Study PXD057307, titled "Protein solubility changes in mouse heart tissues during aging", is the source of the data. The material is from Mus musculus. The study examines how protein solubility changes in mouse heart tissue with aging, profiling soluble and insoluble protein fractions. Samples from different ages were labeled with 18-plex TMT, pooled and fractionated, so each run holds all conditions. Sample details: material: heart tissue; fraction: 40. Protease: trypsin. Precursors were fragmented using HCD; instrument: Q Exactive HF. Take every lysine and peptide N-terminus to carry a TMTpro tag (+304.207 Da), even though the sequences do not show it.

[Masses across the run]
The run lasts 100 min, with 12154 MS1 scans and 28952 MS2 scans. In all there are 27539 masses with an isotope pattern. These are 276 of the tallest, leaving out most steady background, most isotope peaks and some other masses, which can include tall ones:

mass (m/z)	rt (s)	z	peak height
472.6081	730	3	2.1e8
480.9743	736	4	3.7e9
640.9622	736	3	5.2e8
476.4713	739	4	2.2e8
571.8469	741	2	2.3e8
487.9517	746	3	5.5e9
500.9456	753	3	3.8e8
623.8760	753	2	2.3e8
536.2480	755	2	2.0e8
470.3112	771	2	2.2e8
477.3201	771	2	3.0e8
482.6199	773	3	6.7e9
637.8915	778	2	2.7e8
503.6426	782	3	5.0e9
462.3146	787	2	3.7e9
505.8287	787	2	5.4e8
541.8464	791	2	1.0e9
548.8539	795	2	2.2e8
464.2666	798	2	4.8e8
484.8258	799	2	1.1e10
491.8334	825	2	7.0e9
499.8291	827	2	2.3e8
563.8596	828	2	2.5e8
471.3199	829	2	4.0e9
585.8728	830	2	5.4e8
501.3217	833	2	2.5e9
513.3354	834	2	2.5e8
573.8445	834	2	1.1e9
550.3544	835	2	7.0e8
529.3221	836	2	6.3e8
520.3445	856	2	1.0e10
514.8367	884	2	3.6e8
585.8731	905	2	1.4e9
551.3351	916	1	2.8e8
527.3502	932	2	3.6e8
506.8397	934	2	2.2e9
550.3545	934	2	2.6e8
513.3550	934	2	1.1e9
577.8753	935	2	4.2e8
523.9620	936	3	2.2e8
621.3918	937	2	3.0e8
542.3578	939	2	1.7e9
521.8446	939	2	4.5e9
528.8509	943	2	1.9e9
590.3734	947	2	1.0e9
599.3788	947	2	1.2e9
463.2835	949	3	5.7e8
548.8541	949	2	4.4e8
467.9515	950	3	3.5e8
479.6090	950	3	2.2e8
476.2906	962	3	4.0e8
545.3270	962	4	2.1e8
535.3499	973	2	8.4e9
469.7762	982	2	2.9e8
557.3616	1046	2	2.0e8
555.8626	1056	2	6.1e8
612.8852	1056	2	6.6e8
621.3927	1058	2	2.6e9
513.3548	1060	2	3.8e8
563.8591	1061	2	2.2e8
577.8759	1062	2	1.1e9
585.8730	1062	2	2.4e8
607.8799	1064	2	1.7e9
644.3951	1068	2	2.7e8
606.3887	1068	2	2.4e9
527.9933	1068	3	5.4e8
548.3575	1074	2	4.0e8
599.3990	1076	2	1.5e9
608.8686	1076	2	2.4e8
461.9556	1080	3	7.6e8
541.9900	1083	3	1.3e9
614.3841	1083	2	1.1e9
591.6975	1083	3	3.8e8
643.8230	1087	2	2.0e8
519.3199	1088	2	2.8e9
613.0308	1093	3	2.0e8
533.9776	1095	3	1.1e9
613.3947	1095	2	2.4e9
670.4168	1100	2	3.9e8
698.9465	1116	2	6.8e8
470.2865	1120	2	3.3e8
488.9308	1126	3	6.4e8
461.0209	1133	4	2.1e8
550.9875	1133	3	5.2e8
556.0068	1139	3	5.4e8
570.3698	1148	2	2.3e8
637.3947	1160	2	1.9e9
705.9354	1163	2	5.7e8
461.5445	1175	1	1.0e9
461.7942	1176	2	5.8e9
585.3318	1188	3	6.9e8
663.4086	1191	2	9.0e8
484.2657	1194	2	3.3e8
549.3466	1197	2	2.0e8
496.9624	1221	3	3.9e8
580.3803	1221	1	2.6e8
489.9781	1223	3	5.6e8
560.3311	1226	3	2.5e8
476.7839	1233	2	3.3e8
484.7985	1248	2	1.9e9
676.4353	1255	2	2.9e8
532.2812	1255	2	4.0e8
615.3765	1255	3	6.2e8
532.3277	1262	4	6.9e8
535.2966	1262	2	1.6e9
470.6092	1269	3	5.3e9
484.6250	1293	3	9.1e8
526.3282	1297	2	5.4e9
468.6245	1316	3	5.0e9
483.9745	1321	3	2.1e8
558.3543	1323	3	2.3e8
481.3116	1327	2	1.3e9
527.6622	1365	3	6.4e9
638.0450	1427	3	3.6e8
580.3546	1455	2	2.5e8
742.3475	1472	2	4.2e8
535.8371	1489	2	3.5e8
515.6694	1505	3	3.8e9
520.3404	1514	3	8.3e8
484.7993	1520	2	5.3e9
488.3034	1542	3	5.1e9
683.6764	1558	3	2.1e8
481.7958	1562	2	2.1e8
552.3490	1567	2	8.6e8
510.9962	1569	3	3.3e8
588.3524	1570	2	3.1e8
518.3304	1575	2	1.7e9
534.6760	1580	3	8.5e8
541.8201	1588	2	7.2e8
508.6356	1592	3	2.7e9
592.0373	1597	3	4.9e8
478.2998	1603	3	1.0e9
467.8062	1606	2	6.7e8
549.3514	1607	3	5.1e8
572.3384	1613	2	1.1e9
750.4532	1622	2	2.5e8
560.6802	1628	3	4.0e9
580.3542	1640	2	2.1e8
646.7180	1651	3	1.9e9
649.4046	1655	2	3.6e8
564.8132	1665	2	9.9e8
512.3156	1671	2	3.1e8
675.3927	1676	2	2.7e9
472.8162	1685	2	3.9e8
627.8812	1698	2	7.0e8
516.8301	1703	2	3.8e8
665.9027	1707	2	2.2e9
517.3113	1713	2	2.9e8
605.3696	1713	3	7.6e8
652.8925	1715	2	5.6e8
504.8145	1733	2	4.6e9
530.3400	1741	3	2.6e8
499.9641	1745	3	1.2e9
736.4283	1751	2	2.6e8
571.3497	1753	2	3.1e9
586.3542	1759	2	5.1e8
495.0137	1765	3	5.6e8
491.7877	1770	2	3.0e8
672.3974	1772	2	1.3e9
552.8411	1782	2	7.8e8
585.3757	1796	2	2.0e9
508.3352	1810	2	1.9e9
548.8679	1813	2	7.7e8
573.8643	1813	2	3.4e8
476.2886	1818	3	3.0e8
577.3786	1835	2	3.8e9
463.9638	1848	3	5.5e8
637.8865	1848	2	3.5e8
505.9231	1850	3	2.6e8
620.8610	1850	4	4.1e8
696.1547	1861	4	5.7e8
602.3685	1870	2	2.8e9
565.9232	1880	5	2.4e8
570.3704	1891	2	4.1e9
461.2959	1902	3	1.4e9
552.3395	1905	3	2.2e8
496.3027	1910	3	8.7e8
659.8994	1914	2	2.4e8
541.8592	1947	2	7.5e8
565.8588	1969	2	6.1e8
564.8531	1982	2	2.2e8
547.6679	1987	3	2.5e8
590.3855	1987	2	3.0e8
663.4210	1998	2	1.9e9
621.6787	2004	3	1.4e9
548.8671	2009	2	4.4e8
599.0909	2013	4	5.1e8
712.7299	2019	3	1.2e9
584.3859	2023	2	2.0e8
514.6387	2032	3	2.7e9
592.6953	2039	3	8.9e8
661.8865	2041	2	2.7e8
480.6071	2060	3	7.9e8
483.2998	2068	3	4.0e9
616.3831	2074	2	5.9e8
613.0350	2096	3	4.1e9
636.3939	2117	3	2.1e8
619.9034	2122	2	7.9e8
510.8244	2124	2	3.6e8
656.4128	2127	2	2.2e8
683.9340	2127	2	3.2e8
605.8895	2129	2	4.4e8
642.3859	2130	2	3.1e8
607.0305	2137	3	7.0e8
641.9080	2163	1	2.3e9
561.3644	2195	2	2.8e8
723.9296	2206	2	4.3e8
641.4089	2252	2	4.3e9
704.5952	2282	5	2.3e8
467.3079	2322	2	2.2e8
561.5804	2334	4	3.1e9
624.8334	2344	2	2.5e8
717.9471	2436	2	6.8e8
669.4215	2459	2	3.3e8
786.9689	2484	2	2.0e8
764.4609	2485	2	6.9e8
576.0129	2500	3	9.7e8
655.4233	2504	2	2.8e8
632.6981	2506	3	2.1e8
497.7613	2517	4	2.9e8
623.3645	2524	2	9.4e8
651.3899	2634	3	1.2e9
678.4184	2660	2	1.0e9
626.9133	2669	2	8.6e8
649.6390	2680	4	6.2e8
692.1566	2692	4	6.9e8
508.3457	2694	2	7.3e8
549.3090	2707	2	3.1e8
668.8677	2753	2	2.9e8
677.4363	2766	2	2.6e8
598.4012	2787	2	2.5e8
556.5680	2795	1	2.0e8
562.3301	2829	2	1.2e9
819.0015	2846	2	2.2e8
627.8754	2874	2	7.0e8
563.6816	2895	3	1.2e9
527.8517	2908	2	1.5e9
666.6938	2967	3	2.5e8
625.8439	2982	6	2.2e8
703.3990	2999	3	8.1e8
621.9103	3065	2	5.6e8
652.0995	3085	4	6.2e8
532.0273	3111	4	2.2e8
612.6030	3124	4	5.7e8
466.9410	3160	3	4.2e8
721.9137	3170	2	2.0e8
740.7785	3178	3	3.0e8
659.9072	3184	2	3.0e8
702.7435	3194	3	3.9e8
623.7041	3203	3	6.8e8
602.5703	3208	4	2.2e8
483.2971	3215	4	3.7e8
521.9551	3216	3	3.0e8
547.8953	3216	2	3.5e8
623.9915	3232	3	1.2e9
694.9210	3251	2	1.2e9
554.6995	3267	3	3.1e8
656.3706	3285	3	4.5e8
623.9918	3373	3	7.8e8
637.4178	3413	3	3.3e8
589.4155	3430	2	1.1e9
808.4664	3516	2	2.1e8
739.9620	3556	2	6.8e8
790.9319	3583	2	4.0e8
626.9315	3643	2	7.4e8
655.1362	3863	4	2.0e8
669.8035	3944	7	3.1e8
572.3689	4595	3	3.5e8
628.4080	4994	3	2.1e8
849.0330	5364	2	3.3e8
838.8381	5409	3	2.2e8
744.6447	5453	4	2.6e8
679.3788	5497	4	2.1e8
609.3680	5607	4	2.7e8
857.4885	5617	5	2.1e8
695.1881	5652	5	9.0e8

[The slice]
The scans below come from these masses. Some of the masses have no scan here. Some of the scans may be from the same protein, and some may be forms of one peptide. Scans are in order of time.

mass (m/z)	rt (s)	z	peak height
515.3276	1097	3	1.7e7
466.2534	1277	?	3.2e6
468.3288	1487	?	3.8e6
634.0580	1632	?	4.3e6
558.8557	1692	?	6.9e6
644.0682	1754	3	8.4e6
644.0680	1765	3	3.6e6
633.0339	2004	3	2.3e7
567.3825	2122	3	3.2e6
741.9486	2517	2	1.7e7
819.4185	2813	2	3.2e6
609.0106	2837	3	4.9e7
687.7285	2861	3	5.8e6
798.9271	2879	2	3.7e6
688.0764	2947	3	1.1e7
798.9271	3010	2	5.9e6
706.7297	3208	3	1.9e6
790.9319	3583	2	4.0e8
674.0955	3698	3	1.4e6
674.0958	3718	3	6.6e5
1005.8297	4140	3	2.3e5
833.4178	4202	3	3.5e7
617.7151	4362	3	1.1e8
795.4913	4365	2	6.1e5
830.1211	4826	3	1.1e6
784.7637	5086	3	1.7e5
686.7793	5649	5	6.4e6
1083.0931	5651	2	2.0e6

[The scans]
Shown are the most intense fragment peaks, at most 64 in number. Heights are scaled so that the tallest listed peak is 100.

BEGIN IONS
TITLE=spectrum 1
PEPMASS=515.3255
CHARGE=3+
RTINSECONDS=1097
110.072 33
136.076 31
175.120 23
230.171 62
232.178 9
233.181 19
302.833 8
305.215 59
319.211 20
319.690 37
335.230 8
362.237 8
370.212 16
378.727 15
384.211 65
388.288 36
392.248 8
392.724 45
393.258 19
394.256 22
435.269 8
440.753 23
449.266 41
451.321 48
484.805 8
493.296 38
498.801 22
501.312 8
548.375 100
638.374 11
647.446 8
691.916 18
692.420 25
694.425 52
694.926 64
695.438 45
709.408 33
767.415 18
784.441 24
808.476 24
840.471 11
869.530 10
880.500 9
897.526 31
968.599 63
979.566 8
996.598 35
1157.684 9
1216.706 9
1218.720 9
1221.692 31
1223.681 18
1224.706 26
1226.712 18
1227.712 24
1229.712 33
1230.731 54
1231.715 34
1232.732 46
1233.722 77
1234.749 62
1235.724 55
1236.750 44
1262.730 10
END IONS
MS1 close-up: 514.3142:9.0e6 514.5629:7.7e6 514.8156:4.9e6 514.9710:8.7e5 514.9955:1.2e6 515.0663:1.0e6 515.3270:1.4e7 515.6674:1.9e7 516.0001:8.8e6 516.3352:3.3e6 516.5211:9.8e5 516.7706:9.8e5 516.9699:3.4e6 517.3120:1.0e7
Interpreted peaks:
* 451.321 = y1
* 548.375 = y2
* 647.446 = y3
* 362.237 = b1
* 784.441 = b4
* 392.724 = b4(2+)
* 897.526 = b5
* 449.266 = b5(2+)
* 996.598 = b6
* 498.801 = b6(2+)
* 501.312 = b2-NH3
* 638.374 = b3-NH3
* 319.690 = b3-NH3(2+)
* 767.415 = b4-NH3
* 384.211 = b4-NH3(2+)
* 880.500 = b5-NH3
* 440.753 = b5-NH3(2+)
* 979.566 = b6-NH3
* 869.530 = a5
* 968.599 = a6
* 110.072 = imm(H)
* 305.215 = intact tag
Suggested sequence: GRHEIVPK
Chance of being right: 0.99

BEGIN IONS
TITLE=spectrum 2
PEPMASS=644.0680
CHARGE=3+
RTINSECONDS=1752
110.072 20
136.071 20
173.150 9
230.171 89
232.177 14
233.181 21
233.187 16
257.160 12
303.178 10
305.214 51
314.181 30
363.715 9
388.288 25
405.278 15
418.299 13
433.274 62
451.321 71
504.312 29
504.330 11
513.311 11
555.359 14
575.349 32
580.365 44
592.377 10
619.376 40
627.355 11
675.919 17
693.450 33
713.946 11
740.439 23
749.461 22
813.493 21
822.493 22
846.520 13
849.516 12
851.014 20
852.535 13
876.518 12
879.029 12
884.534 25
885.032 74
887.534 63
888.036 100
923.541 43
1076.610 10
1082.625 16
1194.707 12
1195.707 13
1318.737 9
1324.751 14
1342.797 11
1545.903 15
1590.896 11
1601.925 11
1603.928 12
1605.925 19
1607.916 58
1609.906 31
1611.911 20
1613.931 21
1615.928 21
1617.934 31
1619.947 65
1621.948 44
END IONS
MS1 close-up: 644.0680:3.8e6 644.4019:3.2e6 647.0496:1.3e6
Interpreted peaks:
* 451.321 = y1
* 580.365 = y2
* 693.450 = y3
* 822.493 = y4
* 923.541 = y5
* 713.946 = y7(2+)
* 749.461 = y8(2+)
* 433.274 = b1
* 504.312 = b2
* 575.349 = b3
* 504.330 = b4(2+)
* 619.376 = b6(2+)
* 675.919 = b7(2+)
* 740.439 = b8(2+)
* 405.278 = a1
* 305.214 = intact tag
Suggested sequence: QAAKTEIEK
Chance of being right: 0.99

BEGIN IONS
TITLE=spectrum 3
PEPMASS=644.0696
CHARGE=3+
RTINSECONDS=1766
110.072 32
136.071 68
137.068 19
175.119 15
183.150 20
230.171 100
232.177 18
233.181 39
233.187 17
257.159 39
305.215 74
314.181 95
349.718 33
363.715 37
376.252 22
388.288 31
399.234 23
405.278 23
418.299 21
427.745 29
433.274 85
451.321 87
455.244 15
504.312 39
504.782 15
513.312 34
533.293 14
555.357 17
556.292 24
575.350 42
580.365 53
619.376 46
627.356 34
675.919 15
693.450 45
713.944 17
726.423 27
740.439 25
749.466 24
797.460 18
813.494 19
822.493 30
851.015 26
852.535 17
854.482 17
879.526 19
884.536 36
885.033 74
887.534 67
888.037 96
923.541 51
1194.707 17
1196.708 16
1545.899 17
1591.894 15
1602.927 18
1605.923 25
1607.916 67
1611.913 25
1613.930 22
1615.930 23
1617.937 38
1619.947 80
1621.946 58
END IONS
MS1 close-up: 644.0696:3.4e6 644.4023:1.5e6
Same precursor as scan 2 and at about the same time. Recurring here: scan 2's b8(2+), y1, y2, y3, y4, y5, y7(2+) and y8(2+).
Interpreted peaks:
* 451.321 = y1
* 580.365 = y2
* 693.450 = y3
* 822.493 = y4
* 923.541 = y5
* 713.944 = y7(2+)
* 749.466 = y8(2+)
* 433.274 = b1
* 504.312 = b2
* 575.350 = b3
* 619.376 = b6(2+)
* 675.919 = b7(2+)
* 740.439 = b8(2+)
* 405.278 = a1
* 305.215 = intact tag
Suggested sequence: QAAKTEIEK
Chance of being right: 0.99

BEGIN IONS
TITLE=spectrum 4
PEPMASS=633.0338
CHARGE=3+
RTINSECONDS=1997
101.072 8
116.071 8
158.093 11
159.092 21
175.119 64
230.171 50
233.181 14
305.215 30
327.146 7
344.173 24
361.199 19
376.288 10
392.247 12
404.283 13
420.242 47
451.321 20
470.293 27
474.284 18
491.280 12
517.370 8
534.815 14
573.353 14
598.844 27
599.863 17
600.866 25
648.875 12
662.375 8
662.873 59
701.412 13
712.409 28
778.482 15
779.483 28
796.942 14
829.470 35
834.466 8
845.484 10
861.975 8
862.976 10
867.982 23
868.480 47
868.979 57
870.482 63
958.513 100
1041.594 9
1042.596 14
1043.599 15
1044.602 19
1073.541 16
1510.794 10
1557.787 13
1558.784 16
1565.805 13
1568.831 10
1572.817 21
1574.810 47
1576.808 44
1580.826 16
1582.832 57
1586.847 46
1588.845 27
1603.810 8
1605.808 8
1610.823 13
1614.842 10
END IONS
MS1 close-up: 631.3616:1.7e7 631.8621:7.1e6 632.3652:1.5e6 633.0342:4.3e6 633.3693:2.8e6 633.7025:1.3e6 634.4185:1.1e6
Interpreted peaks:
* 175.119 = y1
* 361.199 = y2
* 474.284 = y3
* 573.353 = y4
* 701.412 = y5
* 829.470 = y6
* 958.513 = y7
* 1073.541 = y8
* 392.247 = b1
* 470.293 = b3(2+)
* 534.815 = b4(2+)
* 598.844 = b5(2+)
* 662.873 = b6(2+)
* 712.409 = b7(2+)
* 158.093 = y1-NH3
* 344.173 = y2-NH3
* 101.072 = imm(Q)
* 159.092 = imm(W)
* 305.215 = intact tag
Suggested sequence: SKDEQQVIWR
Chance of being right: 0.99

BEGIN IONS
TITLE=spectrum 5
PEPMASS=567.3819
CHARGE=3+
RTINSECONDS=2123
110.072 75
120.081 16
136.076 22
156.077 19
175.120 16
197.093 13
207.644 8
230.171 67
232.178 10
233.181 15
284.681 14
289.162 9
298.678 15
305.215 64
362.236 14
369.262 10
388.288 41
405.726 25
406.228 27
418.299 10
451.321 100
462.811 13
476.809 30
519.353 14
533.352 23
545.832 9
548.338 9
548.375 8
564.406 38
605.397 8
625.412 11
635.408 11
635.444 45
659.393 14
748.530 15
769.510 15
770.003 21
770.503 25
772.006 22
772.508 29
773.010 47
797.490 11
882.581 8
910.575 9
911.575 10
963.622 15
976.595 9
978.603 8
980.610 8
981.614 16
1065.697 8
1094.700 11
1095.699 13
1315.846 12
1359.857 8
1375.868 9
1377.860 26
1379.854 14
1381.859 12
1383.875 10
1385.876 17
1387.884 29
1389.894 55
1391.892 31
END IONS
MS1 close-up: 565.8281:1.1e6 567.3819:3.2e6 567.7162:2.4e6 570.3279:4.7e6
Interpreted peaks:
* 451.321 = y1
* 564.406 = y2
* 635.444 = y3
* 963.622 = y6
* 369.262 = b1(2+)
* 1065.697 = b4
* 533.352 = b4(2+)
* 625.412 = b6(2+)
* 305.215 = intact tag
Suggested sequence: KSLQAIK
Chance of being right: 0.45
Lower-ranked matches: KSQLAIK, probability 0.10
These differ by one swap of neighbours.

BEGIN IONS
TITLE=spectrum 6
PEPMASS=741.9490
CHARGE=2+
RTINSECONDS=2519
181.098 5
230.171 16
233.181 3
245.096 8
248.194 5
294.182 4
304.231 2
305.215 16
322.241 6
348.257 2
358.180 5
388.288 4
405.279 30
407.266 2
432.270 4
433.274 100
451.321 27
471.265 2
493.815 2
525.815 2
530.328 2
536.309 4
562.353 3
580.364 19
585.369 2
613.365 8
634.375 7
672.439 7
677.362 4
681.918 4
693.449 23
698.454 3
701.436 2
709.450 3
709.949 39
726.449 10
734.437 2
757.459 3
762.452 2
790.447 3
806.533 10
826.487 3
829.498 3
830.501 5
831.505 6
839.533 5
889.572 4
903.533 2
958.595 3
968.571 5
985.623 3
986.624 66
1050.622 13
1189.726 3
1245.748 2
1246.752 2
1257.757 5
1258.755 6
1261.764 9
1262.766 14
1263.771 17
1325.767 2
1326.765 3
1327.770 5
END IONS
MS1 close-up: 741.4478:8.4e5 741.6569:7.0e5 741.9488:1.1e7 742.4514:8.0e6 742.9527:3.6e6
Interpreted peaks:
* 451.321 = y1
* 580.364 = y2
* 693.449 = y3
* 806.533 = y4
* 1050.622 = y6
* 525.815 = y6(2+)
* 433.274 = b1
* 530.328 = b2
* 677.362 = b3
* 790.447 = b4
* 903.533 = b5
* 562.353 = y2-H2O
* 889.572 = y5-CH4SO
* 986.624 = y6-CH4SO
* 493.815 = y6-CH4SO(2+)
* 613.365 = b3-CH4SO
* 726.449 = b4-CH4SO
* 839.533 = b5-CH4SO
* 968.571 = b6-CH4SO
* 405.279 = a1
* 762.452 = a4
* 709.949 = p-CH4SO(2+)
* 245.096 = PM(ox) internal
* 358.180 = PM(ox)I internal
* 471.265 = PM(ox)IL internal
* 305.215 = intact tag
Suggested sequence: QPM(ox)ILEK
Chance of being right: 0.99

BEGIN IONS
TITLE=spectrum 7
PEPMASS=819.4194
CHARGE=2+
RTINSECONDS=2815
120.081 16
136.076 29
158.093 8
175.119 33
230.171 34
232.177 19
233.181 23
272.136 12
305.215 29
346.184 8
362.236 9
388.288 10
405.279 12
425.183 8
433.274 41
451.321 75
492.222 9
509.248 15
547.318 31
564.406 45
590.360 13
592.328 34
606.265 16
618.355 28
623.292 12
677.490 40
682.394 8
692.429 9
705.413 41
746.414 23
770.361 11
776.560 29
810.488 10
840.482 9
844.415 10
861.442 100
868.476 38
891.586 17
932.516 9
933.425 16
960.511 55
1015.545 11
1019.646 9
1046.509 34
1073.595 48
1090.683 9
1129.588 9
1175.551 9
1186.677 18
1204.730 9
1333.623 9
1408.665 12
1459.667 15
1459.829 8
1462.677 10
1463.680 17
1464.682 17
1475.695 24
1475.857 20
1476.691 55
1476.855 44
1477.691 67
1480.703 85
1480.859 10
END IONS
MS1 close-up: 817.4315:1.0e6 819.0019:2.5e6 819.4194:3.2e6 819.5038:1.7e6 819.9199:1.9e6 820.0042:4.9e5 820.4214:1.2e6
Interpreted peaks:
* 175.119 = y1
* 346.184 = y3
* 509.248 = y4
* 623.292 = y5
* 770.361 = y6
* 933.425 = y7
* 1046.509 = y8
* 1175.551 = y9
* 362.236 = b1
* 592.328 = b3
* 705.413 = b4
* 868.476 = b5
* 1015.545 = b6
* 1129.588 = b7
* 158.093 = y1-NH3
* 272.136 = y2-NH3
* 492.222 = y4-NH3
* 606.265 = y5-NH3
* 840.482 = a5
* 425.183 = YFN internal
* 120.081 = imm(F)
* 136.076 = imm(Y)
* 305.215 = intact tag
Suggested sequence: GTELYFNYGNR
Chance of being right: 0.99
Likely also present: QNAQDVLLK, charge 2, m/z 819.00; its peaks: y1 451.321, b2 547.318, y2 564.406, b3 618.355, y3 677.490, b4 746.414, y4 776.560, b5 861.442, y5 891.586, b6 960.511, y6 1019.646, b7 1073.595, y7 1090.683, b8 1186.677, y8 1204.730

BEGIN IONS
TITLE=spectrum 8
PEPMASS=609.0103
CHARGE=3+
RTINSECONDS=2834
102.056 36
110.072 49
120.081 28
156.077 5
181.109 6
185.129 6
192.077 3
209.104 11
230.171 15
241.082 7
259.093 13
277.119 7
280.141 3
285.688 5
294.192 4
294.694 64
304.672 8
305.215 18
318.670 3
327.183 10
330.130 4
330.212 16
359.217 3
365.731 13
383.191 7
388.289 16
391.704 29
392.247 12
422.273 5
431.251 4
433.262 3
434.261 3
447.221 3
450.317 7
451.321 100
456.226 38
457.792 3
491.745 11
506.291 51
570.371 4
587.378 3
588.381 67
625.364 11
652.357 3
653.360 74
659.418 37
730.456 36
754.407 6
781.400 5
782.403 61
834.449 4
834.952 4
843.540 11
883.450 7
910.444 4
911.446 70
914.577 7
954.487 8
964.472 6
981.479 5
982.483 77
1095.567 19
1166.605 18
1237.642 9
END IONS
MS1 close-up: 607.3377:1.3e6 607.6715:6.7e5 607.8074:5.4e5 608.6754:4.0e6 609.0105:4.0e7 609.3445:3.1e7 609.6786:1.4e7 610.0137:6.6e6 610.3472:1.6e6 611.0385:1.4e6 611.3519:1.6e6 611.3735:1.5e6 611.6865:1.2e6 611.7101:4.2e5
Interpreted peaks:
* 451.321 = y1
* 588.381 = y2
* 294.694 = y2(2+)
* 659.418 = y3
* 330.212 = y3(2+)
* 730.456 = y4
* 365.731 = y4(2+)
* 843.540 = y5
* 422.273 = y5(2+)
* 914.577 = y6
* 457.792 = y6(2+)
* 392.247 = b1
* 506.291 = b2
* 653.360 = b3
* 782.403 = b4
* 911.446 = b5
* 982.483 = b6
* 1095.567 = b7
* 1166.605 = b8
* 1237.642 = b9
* 570.371 = y2-H2O
* 964.472 = b6-H2O
* 625.364 = a3
* 754.407 = a4
* 883.450 = a5
* 954.487 = a6
* 181.109 = AH-CO internal
* 185.129 = AL internal
* 209.104 = AH internal
* 241.082 = EE-H2O internal
* 259.093 = EE internal
* 277.119 = FE internal
* 280.141 = AAH internal
* 330.130 = EEA internal
* 102.056 = imm(E)
* 110.072 = imm(H)
* 120.081 = imm(F)
* 305.215 = intact tag
Suggested sequence: SNFEEALAAHK
Chance of being right: 0.99

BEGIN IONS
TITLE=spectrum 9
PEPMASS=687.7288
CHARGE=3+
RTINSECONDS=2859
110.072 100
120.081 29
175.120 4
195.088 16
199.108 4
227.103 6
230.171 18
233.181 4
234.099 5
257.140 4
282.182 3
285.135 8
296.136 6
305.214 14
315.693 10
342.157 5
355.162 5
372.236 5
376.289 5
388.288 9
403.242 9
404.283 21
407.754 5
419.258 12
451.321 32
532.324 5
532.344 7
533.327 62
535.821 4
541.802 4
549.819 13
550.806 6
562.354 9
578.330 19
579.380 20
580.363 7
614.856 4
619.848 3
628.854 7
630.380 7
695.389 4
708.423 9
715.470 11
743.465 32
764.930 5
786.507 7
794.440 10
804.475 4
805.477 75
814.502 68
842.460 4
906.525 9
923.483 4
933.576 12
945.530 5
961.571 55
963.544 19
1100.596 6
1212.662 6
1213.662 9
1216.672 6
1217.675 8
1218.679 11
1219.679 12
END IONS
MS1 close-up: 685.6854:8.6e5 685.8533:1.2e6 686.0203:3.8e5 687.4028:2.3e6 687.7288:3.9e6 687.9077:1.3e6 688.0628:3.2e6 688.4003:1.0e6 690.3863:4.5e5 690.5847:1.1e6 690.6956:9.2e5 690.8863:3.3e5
Interpreted peaks:
* 451.321 = y1
* 579.380 = y2
* 708.423 = y3
* 805.477 = y4
* 403.242 = y4(2+)
* 906.525 = y5
* 963.544 = y6
* 1100.596 = y7
* 550.806 = y7(2+)
* 764.930 = y11(2+)
* 404.283 = b1
* 533.327 = b2
* 630.380 = b3
* 743.465 = b4
* 814.502 = b5
* 961.571 = b6
* 549.819 = b7(2+)
* 578.330 = b8(2+)
* 628.854 = b9(2+)
* 562.354 = y2-NH3
* 945.530 = y6-H2O
* 541.802 = y7-H2O(2+)
* 619.848 = b9-H2O(2+)
* 376.289 = a1
* 715.470 = a4
* 786.507 = a5
* 933.576 = a6
* 195.088 = HG internal
* 199.108 = TP internal
* 227.103 = EP internal
* 257.140 = FH-CO internal
* 282.182 = PLA internal
* 285.135 = FH internal
* 296.136 = HGT internal
* 342.157 = FHG internal
* 355.162 = PEQ internal
* 110.072 = imm(H)
* 120.081 = imm(F)
* 305.214 = intact tag
Suggested sequence: VEPLAFHGTPEQK
Chance of being right: 0.99

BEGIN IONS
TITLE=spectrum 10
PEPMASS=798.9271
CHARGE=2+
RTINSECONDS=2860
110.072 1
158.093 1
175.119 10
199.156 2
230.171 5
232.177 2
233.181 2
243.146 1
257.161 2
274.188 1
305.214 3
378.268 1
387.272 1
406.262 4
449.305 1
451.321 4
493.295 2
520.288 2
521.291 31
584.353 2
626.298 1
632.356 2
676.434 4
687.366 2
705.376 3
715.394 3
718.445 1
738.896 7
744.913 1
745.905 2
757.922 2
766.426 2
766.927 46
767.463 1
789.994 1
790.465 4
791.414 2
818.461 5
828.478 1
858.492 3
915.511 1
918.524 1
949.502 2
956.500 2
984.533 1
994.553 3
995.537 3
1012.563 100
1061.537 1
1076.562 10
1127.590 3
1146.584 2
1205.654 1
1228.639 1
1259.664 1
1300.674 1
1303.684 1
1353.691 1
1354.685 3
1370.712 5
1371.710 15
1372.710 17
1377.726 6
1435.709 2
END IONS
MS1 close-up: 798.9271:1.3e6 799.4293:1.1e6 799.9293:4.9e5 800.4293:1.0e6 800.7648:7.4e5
Interpreted peaks:
* 175.119 = y1
* 274.188 = y2
* 387.272 = y3
* 632.356 = y6
* 1076.562 = y10
* 406.262 = b1
* 521.291 = b2
* 705.376 = b4
* 818.461 = b5
* 158.093 = y1-NH3
* 257.161 = y2-NH3
* 715.394 = y7-CH4SO
* 828.478 = y8-CH4SO
* 915.511 = y9-CH4SO
* 1012.563 = y10-CH4SO
* 1127.590 = y11-CH4SO
* 687.366 = b4-H2O
* 1061.537 = b8-H2O
* 1146.584 = b9-CH4SO
* 1259.664 = b10-CH4SO
* 378.268 = a1
* 493.295 = a2
* 790.465 = a5
* 766.927 = p-CH4SO(2+)
* 305.214 = intact tag
Suggested sequence: TDPSIM(ox)GGMIVR
Chance of being right: 0.75
Lower-ranked matches: TDPSIMGGM(ox)IVR, probability 0.20
Positional isomers that this scan does not fully resolve.

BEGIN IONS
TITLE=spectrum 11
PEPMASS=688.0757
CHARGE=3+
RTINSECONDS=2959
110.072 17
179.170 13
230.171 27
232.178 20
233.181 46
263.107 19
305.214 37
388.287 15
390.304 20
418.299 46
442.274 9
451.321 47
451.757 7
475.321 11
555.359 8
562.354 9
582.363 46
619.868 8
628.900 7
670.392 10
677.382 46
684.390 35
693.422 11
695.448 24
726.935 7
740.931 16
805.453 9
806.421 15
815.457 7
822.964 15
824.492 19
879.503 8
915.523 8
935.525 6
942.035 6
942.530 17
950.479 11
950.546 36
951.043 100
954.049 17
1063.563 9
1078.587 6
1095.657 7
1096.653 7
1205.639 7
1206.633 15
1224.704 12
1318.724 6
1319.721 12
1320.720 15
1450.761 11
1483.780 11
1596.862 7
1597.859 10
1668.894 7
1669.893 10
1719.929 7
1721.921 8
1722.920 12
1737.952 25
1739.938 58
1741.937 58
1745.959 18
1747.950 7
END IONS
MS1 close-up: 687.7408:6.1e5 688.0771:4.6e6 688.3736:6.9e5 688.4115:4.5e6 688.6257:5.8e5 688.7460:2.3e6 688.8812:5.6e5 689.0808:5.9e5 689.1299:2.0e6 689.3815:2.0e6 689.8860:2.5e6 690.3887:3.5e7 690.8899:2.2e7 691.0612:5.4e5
Interpreted peaks:
* 451.321 = y1
* 582.363 = y2
* 695.448 = y3
* 824.492 = y4
* 628.900 = y5(2+)
* 693.422 = y6(2+)
* 822.964 = y9(2+)
* 418.299 = b1
* 475.321 = b2
* 562.354 = b3
* 677.382 = b4
* 806.421 = b5
* 619.868 = b6(2+)
* 684.390 = b7(2+)
* 740.931 = b8(2+)
* 390.304 = a1
* 305.214 = intact tag
Suggested sequence: LGSDEKEIMK
Chance of being right: 0.99

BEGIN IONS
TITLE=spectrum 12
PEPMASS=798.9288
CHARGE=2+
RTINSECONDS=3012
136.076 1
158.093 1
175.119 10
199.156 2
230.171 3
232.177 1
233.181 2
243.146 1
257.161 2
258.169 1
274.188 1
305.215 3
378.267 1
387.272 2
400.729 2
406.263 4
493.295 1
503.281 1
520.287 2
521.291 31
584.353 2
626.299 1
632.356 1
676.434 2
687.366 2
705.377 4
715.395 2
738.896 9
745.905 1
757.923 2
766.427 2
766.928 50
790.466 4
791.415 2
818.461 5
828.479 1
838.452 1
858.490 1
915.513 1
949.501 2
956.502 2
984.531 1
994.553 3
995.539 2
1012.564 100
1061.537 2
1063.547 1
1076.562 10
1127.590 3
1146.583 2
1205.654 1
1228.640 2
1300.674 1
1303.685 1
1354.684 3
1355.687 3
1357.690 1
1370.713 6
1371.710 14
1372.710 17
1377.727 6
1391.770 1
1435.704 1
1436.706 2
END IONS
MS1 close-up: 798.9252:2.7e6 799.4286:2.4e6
Interpreted peaks:
* 175.119 = y1
* 274.188 = y2
* 387.272 = y3
* 1076.562 = y10
* 406.263 = b1
* 521.291 = b2
* 705.377 = b4
* 818.461 = b5
* 949.501 = b6
* 1063.547 = b8
* 158.093 = y1-NH3
* 257.161 = y2-NH3
* 584.353 = y6-CH4SO
* 715.395 = y7-CH4SO
* 828.479 = y8-CH4SO
* 915.513 = y9-CH4SO
* 1012.564 = y10-CH4SO
* 1127.590 = y11-CH4SO
* 503.281 = b2-H2O
* 687.366 = b4-H2O
* 1146.583 = b9-CH4SO
* 378.267 = a1
* 493.295 = a2
* 790.466 = a5
* 766.928 = p-CH4SO(2+)
* 305.215 = intact tag
Suggested sequence: TDPSIMGGM(ox)IVR
Chance of being right: 0.75
Lower-ranked matches: TDPSIM(ox)GGMIVR, probability 0.20
Positional isomers that this scan does not fully resolve.

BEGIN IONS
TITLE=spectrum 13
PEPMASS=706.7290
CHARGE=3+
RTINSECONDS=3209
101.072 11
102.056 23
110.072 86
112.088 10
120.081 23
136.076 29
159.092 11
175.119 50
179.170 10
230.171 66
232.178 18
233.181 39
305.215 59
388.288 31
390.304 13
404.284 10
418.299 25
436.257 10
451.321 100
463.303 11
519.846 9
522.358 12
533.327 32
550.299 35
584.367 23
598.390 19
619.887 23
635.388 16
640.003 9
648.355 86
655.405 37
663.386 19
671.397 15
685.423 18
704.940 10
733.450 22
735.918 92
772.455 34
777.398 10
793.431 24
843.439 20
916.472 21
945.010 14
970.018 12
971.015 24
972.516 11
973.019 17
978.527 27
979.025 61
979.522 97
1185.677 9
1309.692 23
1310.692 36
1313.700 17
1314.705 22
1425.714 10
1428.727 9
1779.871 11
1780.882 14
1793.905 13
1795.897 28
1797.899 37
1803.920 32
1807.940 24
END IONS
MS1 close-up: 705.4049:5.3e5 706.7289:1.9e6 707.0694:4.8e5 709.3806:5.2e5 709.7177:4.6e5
Interpreted peaks:
* 451.321 = y1
* 598.390 = y2
* 685.423 = y3
* 772.455 = y4
* 1185.677 = y8
* 671.397 = y9(2+)
* 735.918 = y10(2+)
* 793.431 = y11(2+)
* 418.299 = b1
* 533.327 = b2
* 648.355 = b3
* 777.398 = b4
* 916.472 = b5-NH3
* 390.304 = a1
* 102.056 = imm(E)
* 112.088 = imm(R-NH3)
* 120.081 = imm(F)
* 305.215 = intact tag
Suggested sequence: LDDERVNSLSSFK
Chance of being right: 0.99

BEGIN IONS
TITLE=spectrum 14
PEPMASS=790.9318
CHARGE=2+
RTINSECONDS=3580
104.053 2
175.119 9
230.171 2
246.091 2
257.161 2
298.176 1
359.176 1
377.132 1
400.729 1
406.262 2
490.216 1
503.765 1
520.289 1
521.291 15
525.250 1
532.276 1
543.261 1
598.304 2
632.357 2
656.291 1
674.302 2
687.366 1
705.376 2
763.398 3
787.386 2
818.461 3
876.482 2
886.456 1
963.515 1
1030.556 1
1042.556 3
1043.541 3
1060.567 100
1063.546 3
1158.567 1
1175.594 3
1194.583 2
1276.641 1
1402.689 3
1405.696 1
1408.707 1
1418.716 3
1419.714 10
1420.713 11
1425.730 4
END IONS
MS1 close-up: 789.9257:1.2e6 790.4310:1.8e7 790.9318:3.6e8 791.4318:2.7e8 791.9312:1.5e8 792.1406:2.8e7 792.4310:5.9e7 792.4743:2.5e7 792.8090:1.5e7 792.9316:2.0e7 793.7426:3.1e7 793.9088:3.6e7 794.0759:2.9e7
Interpreted peaks:
* 175.119 = y1
* 632.357 = y6
* 763.398 = y7
* 876.482 = y8
* 963.515 = y9
* 1060.567 = y10
* 1175.594 = y11
* 406.262 = b1
* 521.291 = b2
* 705.376 = b4
* 818.461 = b5
* 1063.546 = b8
* 1194.583 = b9
* 257.161 = y2-NH3
* 1042.556 = y10-H2O
* 1043.541 = y10-NH3
* 1158.567 = y11-NH3
* 687.366 = b4-H2O
* 246.091 = MGG internal
* 298.176 = PSI internal
* 359.176 = IMGG internal
* 377.132 = MGGM internal
* 543.261 = PSIMGG internal
* 104.053 = imm(M)
Suggested sequence: TDPSIMGGMIVR
Chance of being right: 0.99

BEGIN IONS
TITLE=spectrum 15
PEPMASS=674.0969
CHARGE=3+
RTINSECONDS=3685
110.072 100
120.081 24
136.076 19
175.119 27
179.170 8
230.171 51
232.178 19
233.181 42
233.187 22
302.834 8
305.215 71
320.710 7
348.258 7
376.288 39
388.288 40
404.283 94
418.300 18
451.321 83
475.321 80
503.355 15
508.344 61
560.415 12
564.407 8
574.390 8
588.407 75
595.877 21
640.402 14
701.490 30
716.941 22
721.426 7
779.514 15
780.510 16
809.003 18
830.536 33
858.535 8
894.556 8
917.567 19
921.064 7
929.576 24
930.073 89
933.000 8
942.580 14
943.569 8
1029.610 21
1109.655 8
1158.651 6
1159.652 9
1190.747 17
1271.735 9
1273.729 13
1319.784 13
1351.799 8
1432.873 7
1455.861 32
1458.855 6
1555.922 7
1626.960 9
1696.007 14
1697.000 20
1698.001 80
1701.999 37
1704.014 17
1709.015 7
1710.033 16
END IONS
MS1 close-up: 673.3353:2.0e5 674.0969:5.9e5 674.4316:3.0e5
Interpreted peaks:
* 451.321 = y1
* 508.344 = y2
* 1190.747 = y5
* 595.877 = y5(2+)
* 1319.784 = y6
* 1432.873 = y7
* 716.941 = y7(2+)
* 809.003 = y9(2+)
* 404.283 = b1
* 475.321 = b2
* 588.407 = b3
* 701.490 = b4
* 830.536 = b5
* 917.567 = b6
* 376.288 = a1
* 560.415 = a3
* 136.076 = imm(Y)
* 305.215 = intact tag
Suggested sequence: VAIIESYKGK
Chance of being right: 0.99

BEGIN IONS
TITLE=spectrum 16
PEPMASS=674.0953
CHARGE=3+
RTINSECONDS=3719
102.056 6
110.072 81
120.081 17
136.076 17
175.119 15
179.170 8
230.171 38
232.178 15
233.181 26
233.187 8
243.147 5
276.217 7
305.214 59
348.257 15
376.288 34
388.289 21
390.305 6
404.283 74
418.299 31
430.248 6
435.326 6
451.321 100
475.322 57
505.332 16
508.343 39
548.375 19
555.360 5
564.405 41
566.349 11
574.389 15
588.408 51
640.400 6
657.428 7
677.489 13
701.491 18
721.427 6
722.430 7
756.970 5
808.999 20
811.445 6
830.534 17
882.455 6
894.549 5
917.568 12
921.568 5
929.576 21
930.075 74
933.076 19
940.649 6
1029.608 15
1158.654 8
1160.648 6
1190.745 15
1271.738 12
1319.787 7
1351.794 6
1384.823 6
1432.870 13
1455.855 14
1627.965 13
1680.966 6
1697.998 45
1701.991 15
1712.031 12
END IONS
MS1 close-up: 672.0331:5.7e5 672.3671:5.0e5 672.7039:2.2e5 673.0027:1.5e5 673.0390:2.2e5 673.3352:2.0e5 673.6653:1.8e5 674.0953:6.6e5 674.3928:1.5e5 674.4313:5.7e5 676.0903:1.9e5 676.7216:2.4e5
Same precursor as scan 15. Recurring here: that scan's b5, b6, y1, y2, y5, y6, y7 and y9(2+).
Interpreted peaks:
* 451.321 = y1
* 508.343 = y2
* 940.649 = y3
* 1190.745 = y5
* 1319.787 = y6
* 1432.870 = y7
* 808.999 = y9(2+)
* 404.283 = b1
* 475.322 = b2
* 588.408 = b3
* 701.491 = b4
* 830.534 = b5
* 917.568 = b6
* 756.970 = b8(2+)
* 376.288 = a1
* 102.056 = imm(E)
* 136.076 = imm(Y)
* 305.214 = intact tag
Suggested sequence: VAIIESYKGK
Chance of being right: 0.99

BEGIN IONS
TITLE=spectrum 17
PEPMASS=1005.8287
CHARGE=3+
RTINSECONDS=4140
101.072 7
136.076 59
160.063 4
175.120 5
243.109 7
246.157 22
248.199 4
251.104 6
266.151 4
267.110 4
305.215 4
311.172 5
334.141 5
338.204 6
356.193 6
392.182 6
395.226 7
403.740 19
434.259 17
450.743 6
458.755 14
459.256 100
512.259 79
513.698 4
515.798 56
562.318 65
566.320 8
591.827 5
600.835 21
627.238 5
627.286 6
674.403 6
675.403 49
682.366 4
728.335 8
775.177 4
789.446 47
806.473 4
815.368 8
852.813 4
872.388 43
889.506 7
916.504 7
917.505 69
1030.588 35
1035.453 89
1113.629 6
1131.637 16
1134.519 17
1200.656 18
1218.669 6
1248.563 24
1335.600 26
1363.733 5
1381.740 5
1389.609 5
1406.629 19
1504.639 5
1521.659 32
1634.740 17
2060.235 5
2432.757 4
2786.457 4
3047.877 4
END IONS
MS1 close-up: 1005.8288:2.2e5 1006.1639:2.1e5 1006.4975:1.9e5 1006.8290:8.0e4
Interpreted peaks:
* 175.120 = y1
* 246.157 = y2
* 512.259 = y4
* 627.286 = y5
* 728.335 = y6
* 815.368 = y7
* 872.388 = y8
* 1035.453 = y9
* 1134.519 = y10
* 1248.563 = y11
* 1335.600 = y12
* 1406.629 = y13
* 1521.659 = y14
* 1634.740 = y15
* 434.259 = b1
* 562.318 = b2
* 675.403 = b3
* 789.446 = b4
* 917.505 = b5
* 1030.588 = b6
* 1131.637 = b7
* 1218.669 = b8
* 1381.740 = b9
* 1389.609 = y13-NH3
* 1504.639 = y14-NH3
* 1113.629 = b7-H2O
* 1200.656 = b8-H2O
* 1363.733 = b9-H2O
* 889.506 = a5
* 243.109 = NQ internal
* 251.104 = SY internal
* 267.110 = HE internal
* 356.193 = QIN internal
* 392.182 = YID internal
* 101.072 = imm(Q)
* 136.076 = imm(Y)
* 305.215 = intact tag
Suggested sequence: EQINQLTSYIDASNVYGSTDHEAR
Chance of being right: 0.99

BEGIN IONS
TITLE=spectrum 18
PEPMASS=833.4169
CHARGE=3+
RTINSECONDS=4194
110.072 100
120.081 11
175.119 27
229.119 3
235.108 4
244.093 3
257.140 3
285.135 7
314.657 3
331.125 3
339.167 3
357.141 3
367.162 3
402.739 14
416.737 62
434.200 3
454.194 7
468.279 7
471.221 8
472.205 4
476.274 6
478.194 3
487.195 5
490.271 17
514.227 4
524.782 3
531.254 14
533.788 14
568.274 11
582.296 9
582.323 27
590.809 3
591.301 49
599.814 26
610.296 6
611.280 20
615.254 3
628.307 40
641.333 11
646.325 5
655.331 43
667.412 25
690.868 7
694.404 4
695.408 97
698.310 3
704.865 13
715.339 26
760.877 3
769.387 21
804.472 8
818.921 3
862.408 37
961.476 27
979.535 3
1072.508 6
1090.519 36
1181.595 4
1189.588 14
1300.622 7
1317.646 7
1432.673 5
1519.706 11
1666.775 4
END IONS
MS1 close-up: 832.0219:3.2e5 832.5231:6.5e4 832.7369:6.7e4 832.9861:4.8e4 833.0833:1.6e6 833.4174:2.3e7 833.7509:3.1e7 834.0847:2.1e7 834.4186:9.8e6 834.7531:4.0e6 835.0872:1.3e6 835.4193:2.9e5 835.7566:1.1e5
Interpreted peaks:
* 175.119 = y1
* 434.200 = y4
* 531.254 = y5
* 628.307 = y6
* 314.657 = y6(2+)
* 715.339 = y7
* 862.408 = y8
* 961.476 = y9
* 1090.519 = y10
* 1189.588 = y11
* 1317.646 = y12
* 1432.673 = y13
* 1519.706 = y14
* 1666.775 = y15
* 468.279 = b1
* 582.323 = b3
* 695.408 = b4
* 416.737 = b5(2+)
* 979.535 = b6
* 490.271 = b6(2+)
* 533.788 = b7(2+)
* 1181.595 = b8
* 591.301 = b8(2+)
* 655.331 = b9(2+)
* 704.865 = b10(2+)
* 769.387 = b11(2+)
* 818.921 = b12(2+)
* 514.227 = y5-NH3
* 610.296 = y6-H2O
* 611.280 = y6-NH3
* 698.310 = y7-NH3
* 1072.508 = y10-H2O
* 1300.622 = y12-NH3
* 524.782 = b7-H2O(2+)
* 582.296 = b8-H2O(2+)
* 646.325 = b9-H2O(2+)
* 760.877 = b11-NH3(2+)
* 667.412 = a4
* 229.119 = VE internal
* 235.108 = FS internal
* 244.093 = DQ internal
* 257.140 = HF-CO internal
* 285.135 = HF internal
* 331.125 = SDQ internal
* 339.167 = SPPG internal
* 357.141 = PGSD internal
* 454.194 = PPGSD internal
* 472.205 = DQVE internal
* 478.194 = FSDQ internal
* 487.195 = HFSD internal
* 110.072 = imm(H)
* 120.081 = imm(F)
Suggested sequence: YGGLHFSDQVEVFSPPGSDR
Chance of being right: 0.99

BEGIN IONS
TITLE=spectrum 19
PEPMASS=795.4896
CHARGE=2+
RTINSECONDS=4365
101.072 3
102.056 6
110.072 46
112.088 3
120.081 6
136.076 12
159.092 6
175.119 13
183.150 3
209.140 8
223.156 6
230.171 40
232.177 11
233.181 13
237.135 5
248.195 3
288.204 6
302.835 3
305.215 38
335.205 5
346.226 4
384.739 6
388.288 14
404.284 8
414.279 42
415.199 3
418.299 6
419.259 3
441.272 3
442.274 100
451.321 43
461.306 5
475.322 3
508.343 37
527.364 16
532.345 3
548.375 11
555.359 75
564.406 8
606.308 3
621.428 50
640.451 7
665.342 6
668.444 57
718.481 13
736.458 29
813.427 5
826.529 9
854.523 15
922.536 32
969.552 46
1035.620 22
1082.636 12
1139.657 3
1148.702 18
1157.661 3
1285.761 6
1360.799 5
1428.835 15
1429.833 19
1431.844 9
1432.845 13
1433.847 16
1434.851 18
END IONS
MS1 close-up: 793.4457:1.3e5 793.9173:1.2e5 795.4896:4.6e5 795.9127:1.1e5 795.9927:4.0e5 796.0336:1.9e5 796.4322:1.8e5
Interpreted peaks:
* 451.321 = y1
* 508.343 = y2
* 621.428 = y3
* 736.458 = y4
* 922.536 = y5
* 1035.620 = y6
* 1148.702 = y7
* 442.274 = b1
* 555.359 = b2
* 668.444 = b3
* 854.523 = b4
* 969.552 = b5
* 1082.636 = b6
* 1139.657 = b7
* 414.279 = a1
* 527.364 = a2
* 640.451 = a3
* 826.529 = a4
* 415.199 = LWD internal
* 110.072 = imm(H)
* 159.092 = imm(W)
* 305.215 = intact tag
Suggested sequence: HLLWDLGK
Chance of being right: 0.99

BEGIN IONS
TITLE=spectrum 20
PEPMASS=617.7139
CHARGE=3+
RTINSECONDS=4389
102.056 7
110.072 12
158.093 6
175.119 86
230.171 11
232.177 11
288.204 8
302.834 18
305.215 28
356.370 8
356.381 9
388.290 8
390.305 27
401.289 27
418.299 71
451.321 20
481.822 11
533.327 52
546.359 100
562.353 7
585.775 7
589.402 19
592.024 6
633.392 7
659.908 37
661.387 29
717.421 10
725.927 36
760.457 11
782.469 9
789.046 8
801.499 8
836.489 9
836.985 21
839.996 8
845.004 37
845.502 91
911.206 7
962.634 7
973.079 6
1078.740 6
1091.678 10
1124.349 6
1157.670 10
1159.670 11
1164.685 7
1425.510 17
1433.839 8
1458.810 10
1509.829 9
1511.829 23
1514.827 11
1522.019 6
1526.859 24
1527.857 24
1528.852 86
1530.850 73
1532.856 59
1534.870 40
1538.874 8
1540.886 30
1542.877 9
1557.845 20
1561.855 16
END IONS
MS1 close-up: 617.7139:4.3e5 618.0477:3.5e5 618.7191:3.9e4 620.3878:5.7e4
Interpreted peaks:
* 175.119 = y1
* 288.204 = y2
* 401.289 = y3
* 962.634 = y5
* 481.822 = y5(2+)
* 1091.678 = y6
* 659.908 = y8(2+)
* 1433.839 = y9
* 717.421 = y9(2+)
* 418.299 = b1
* 533.327 = b2
* 661.387 = b3
* 760.457 = b4
* 725.927 = b7(2+)
* 782.469 = b8(2+)
* 158.093 = y1-NH3
* 390.305 = a1
* 633.392 = a3
* 102.056 = imm(E)
* 305.215 = intact tag
Suggested sequence: LDQVEKELLR
Chance of being right: 0.99

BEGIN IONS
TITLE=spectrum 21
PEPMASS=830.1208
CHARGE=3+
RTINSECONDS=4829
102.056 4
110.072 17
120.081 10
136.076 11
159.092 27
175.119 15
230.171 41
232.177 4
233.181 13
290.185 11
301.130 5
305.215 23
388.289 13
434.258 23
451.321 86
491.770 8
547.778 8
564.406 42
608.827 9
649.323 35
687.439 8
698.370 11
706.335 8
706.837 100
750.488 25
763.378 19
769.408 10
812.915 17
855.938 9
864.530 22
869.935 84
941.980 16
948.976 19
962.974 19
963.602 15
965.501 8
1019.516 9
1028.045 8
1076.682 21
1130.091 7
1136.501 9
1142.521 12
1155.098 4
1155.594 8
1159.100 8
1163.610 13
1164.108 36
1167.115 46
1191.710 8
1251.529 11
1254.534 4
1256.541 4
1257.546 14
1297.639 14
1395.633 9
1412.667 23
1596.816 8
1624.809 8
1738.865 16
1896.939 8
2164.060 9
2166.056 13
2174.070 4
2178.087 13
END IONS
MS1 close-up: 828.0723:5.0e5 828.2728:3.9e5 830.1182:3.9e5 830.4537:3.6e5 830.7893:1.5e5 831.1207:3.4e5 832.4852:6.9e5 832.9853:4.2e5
Interpreted peaks:
* 451.321 = y1
* 564.406 = y2
* 750.488 = y3
* 864.530 = y4
* 963.602 = y5
* 1076.682 = y6
* 1191.710 = y7
* 1028.045 = y15(2+)
* 434.258 = b1
* 698.370 = b3
* 769.408 = b4
* 491.770 = b6(2+)
* 1297.639 = b9
* 649.323 = b9(2+)
* 1412.667 = b10
* 706.837 = b10(2+)
* 763.378 = b11(2+)
* 1624.809 = b12
* 812.915 = b12(2+)
* 1738.865 = b13
* 869.935 = b13(2+)
* 962.974 = b14(2+)
* 1019.516 = b15(2+)
* 965.501 = b6-NH3
* 547.778 = b7-NH3(2+)
* 1395.633 = b10-NH3
* 1596.816 = a12
* 301.130 = NW internal
* 102.056 = imm(E)
* 136.076 = imm(Y)
* 159.092 = imm(W)
* 305.215 = intact tag
Suggested sequence: EYTAGREADDIVNWLK
Chance of being right: 0.99

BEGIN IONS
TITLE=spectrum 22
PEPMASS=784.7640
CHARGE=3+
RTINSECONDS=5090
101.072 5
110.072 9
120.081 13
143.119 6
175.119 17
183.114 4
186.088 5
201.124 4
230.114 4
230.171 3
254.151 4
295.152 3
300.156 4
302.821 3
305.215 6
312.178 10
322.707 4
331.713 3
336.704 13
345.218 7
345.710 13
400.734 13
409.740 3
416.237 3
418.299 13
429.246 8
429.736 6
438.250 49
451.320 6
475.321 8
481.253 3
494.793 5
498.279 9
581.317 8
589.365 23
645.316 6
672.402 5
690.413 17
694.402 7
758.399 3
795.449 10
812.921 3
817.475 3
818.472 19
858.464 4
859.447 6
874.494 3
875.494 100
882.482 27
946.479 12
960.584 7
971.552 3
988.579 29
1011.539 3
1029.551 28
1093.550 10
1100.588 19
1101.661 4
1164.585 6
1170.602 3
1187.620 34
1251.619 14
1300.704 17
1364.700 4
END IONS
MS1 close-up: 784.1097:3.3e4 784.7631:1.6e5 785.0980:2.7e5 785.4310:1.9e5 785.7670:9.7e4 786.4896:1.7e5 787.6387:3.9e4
Interpreted peaks:
* 175.119 = y1
* 312.178 = y2
* 498.279 = y4
* 645.316 = y5
* 758.399 = y6
* 859.447 = y7
* 946.479 = y8
* 1093.550 = y9
* 1164.585 = y10
* 1251.619 = y11
* 1364.700 = y12
* 418.299 = b1
* 475.321 = b2
* 589.365 = b3
* 690.413 = b4
* 818.472 = b5
* 875.494 = b6
* 988.579 = b7
* 1101.661 = b8
* 295.152 = y2-NH3
* 481.253 = y4-NH3
* 581.317 = y5-CH4SO
* 694.402 = y6-CH4SO
* 795.449 = y7-CH4SO
* 882.482 = y8-CH4SO
* 1029.551 = y9-CH4SO
* 1100.588 = y10-CH4SO
* 1187.620 = y11-CH4SO
* 1300.704 = y12-CH4SO
* 672.402 = b4-H2O
* 858.464 = b6-NH3
* 971.552 = b7-NH3
* 960.584 = a7
* 183.114 = IS-H2O internal
* 186.088 = QG internal
* 201.124 = IS internal
* 230.114 = TQ internal
* 101.072 = imm(Q)
* 110.072 = imm(H)
* 120.081 = imm(F)
* 305.215 = intact tag
Suggested sequence: LGNTQGIISAFSTIM(ox)SVHR
Chance of being right: 0.99

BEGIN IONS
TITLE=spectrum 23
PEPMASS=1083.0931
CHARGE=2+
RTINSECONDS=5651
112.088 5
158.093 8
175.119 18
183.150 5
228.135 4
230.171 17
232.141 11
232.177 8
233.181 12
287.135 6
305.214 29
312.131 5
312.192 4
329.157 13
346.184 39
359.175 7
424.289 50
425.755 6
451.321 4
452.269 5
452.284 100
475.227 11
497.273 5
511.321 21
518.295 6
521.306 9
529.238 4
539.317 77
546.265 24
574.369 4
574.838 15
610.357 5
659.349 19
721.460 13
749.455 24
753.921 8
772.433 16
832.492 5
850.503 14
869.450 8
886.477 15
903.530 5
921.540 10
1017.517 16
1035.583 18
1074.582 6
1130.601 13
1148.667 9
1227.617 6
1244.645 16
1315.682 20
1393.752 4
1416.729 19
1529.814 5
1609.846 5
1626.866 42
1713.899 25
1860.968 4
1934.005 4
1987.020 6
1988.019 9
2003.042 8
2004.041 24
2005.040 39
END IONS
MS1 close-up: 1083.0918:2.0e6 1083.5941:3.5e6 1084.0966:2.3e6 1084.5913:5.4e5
Interpreted peaks:
* 175.119 = y1
* 232.141 = y2
* 346.184 = y3
* 475.227 = y4
* 546.265 = y5
* 659.349 = y6
* 772.433 = y7
* 886.477 = y8
* 1017.517 = y9
* 1130.601 = y10
* 1244.645 = y11
* 1315.682 = y12
* 1416.729 = y13
* 1529.814 = y14
* 1626.866 = y15
* 1713.899 = y16
* 452.284 = b1
* 539.317 = b2
* 749.455 = b4
* 850.503 = b5
* 921.540 = b6
* 1035.583 = b7
* 1148.667 = b8
* 1393.752 = b10
* 158.093 = y1-NH3
* 329.157 = y3-NH3
* 529.238 = y5-NH3
* 869.450 = y8-NH3
* 1227.617 = y11-NH3
* 1609.846 = y15-NH3
* 521.306 = b2-H2O
* 832.492 = b5-H2O
* 903.530 = b6-H2O
* 424.289 = a1
* 511.321 = a2
* 721.460 = a4
* 1074.582 = p-NH3(2+)
* 228.135 = NL internal
* 287.135 = TAN internal
* 312.192 = PLT internal
* 359.175 = NLM internal
* 497.273 = PLTAN internal
* 610.357 = PLTANL internal
* 112.088 = imm(R-NH3)
* 305.214 = intact tag
Suggested sequence: FSPLTANLMNLLAENGR
Chance of being right: 0.99

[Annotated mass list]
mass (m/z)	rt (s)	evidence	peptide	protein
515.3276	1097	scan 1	GRHEIVPK	Psma3
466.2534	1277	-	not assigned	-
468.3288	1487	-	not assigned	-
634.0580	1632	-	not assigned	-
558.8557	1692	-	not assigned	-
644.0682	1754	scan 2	QAAKTEIEK	Psma3
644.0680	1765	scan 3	QAAKTEIEK	Psma3
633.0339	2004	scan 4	SKDEQQVIWR	Mrc1
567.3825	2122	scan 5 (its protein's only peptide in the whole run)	KSLQAIK (only a guess)	Washc4, if the peptide is right (rests on one peptide)
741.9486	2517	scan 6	QPM(ox)ILEK	Tufm
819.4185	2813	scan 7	GTELYFNYGNR	Mrc1
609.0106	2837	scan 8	SNFEEALAAHK	P4hb
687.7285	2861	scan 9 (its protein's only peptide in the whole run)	VEPLAFHGTPEQK	Hexa (rests on one peptide)
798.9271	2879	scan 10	TDPSIM(ox)GGMIVR (site uncertain)	Atp5po
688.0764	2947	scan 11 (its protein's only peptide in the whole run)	LGSDEKEIMK	Tinagl1 (rests on one peptide)
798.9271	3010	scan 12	TDPSIMGGM(ox)IVR (site uncertain)	Atp5po
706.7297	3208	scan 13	LDDERVNSLSSFK	Col6a2
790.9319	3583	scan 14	TDPSIMGGMIVR	Atp5po
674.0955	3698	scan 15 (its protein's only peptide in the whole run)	VAIIESYKGK	Cd36 (rests on one peptide)
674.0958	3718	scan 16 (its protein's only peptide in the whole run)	VAIIESYKGK	Cd36 (rests on one peptide)
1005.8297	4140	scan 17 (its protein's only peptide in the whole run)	EQINQLTSYIDASNVYGSTDHEAR	Pxdn (rests on one peptide)
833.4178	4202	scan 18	YGGLHFSDQVEVFSPPGSDR	Col6a2
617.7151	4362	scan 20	LDQVEKELLR	Atp5po
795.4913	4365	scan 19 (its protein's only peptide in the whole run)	HLLWDLGK	Sdhc (rests on one peptide)
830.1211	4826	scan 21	EYTAGREADDIVNWLK	P4hb
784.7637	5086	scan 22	LGNTQGIISAFSTIM(ox)SVHR	Atp5po
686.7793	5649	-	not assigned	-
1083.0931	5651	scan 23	FSPLTANLMNLLAENGR	Atp5po

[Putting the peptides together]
- Scans 1, 2 and 3: 2 peptides of Proteasome subunit alpha type-3 (Psma3, O70435). These scans cover residues 171-179 and 223-230 of its 255 residues.
- Scans 4 and 7: 2 peptides of Macrophage mannose receptor 1 (Mrc1, Q61830). These scans cover residues 112-122 and 692-701 of its 1456 residues.
- Scans 8 and 21: 2 peptides of Protein disulfide-isomerase (P4hb, P09103). These scans cover residues 34-44 and 117-132 of its 509 residues.
- Scans 10, 12, 14, 20, 22 and 23: 4 peptides of ATP synthase peripheral stalk subunit OSCP, mitochondrial (Atp5po, Q9DB20). These scans cover residues 55-64, 101-136 and 177-188 of its 213 residues.
- Scans 13 and 18: 2 peptides of Collagen alpha-2(VI) chain (Col6a2, Q02788). These scans cover residues 111-130 and 691-703 of its 1034 residues.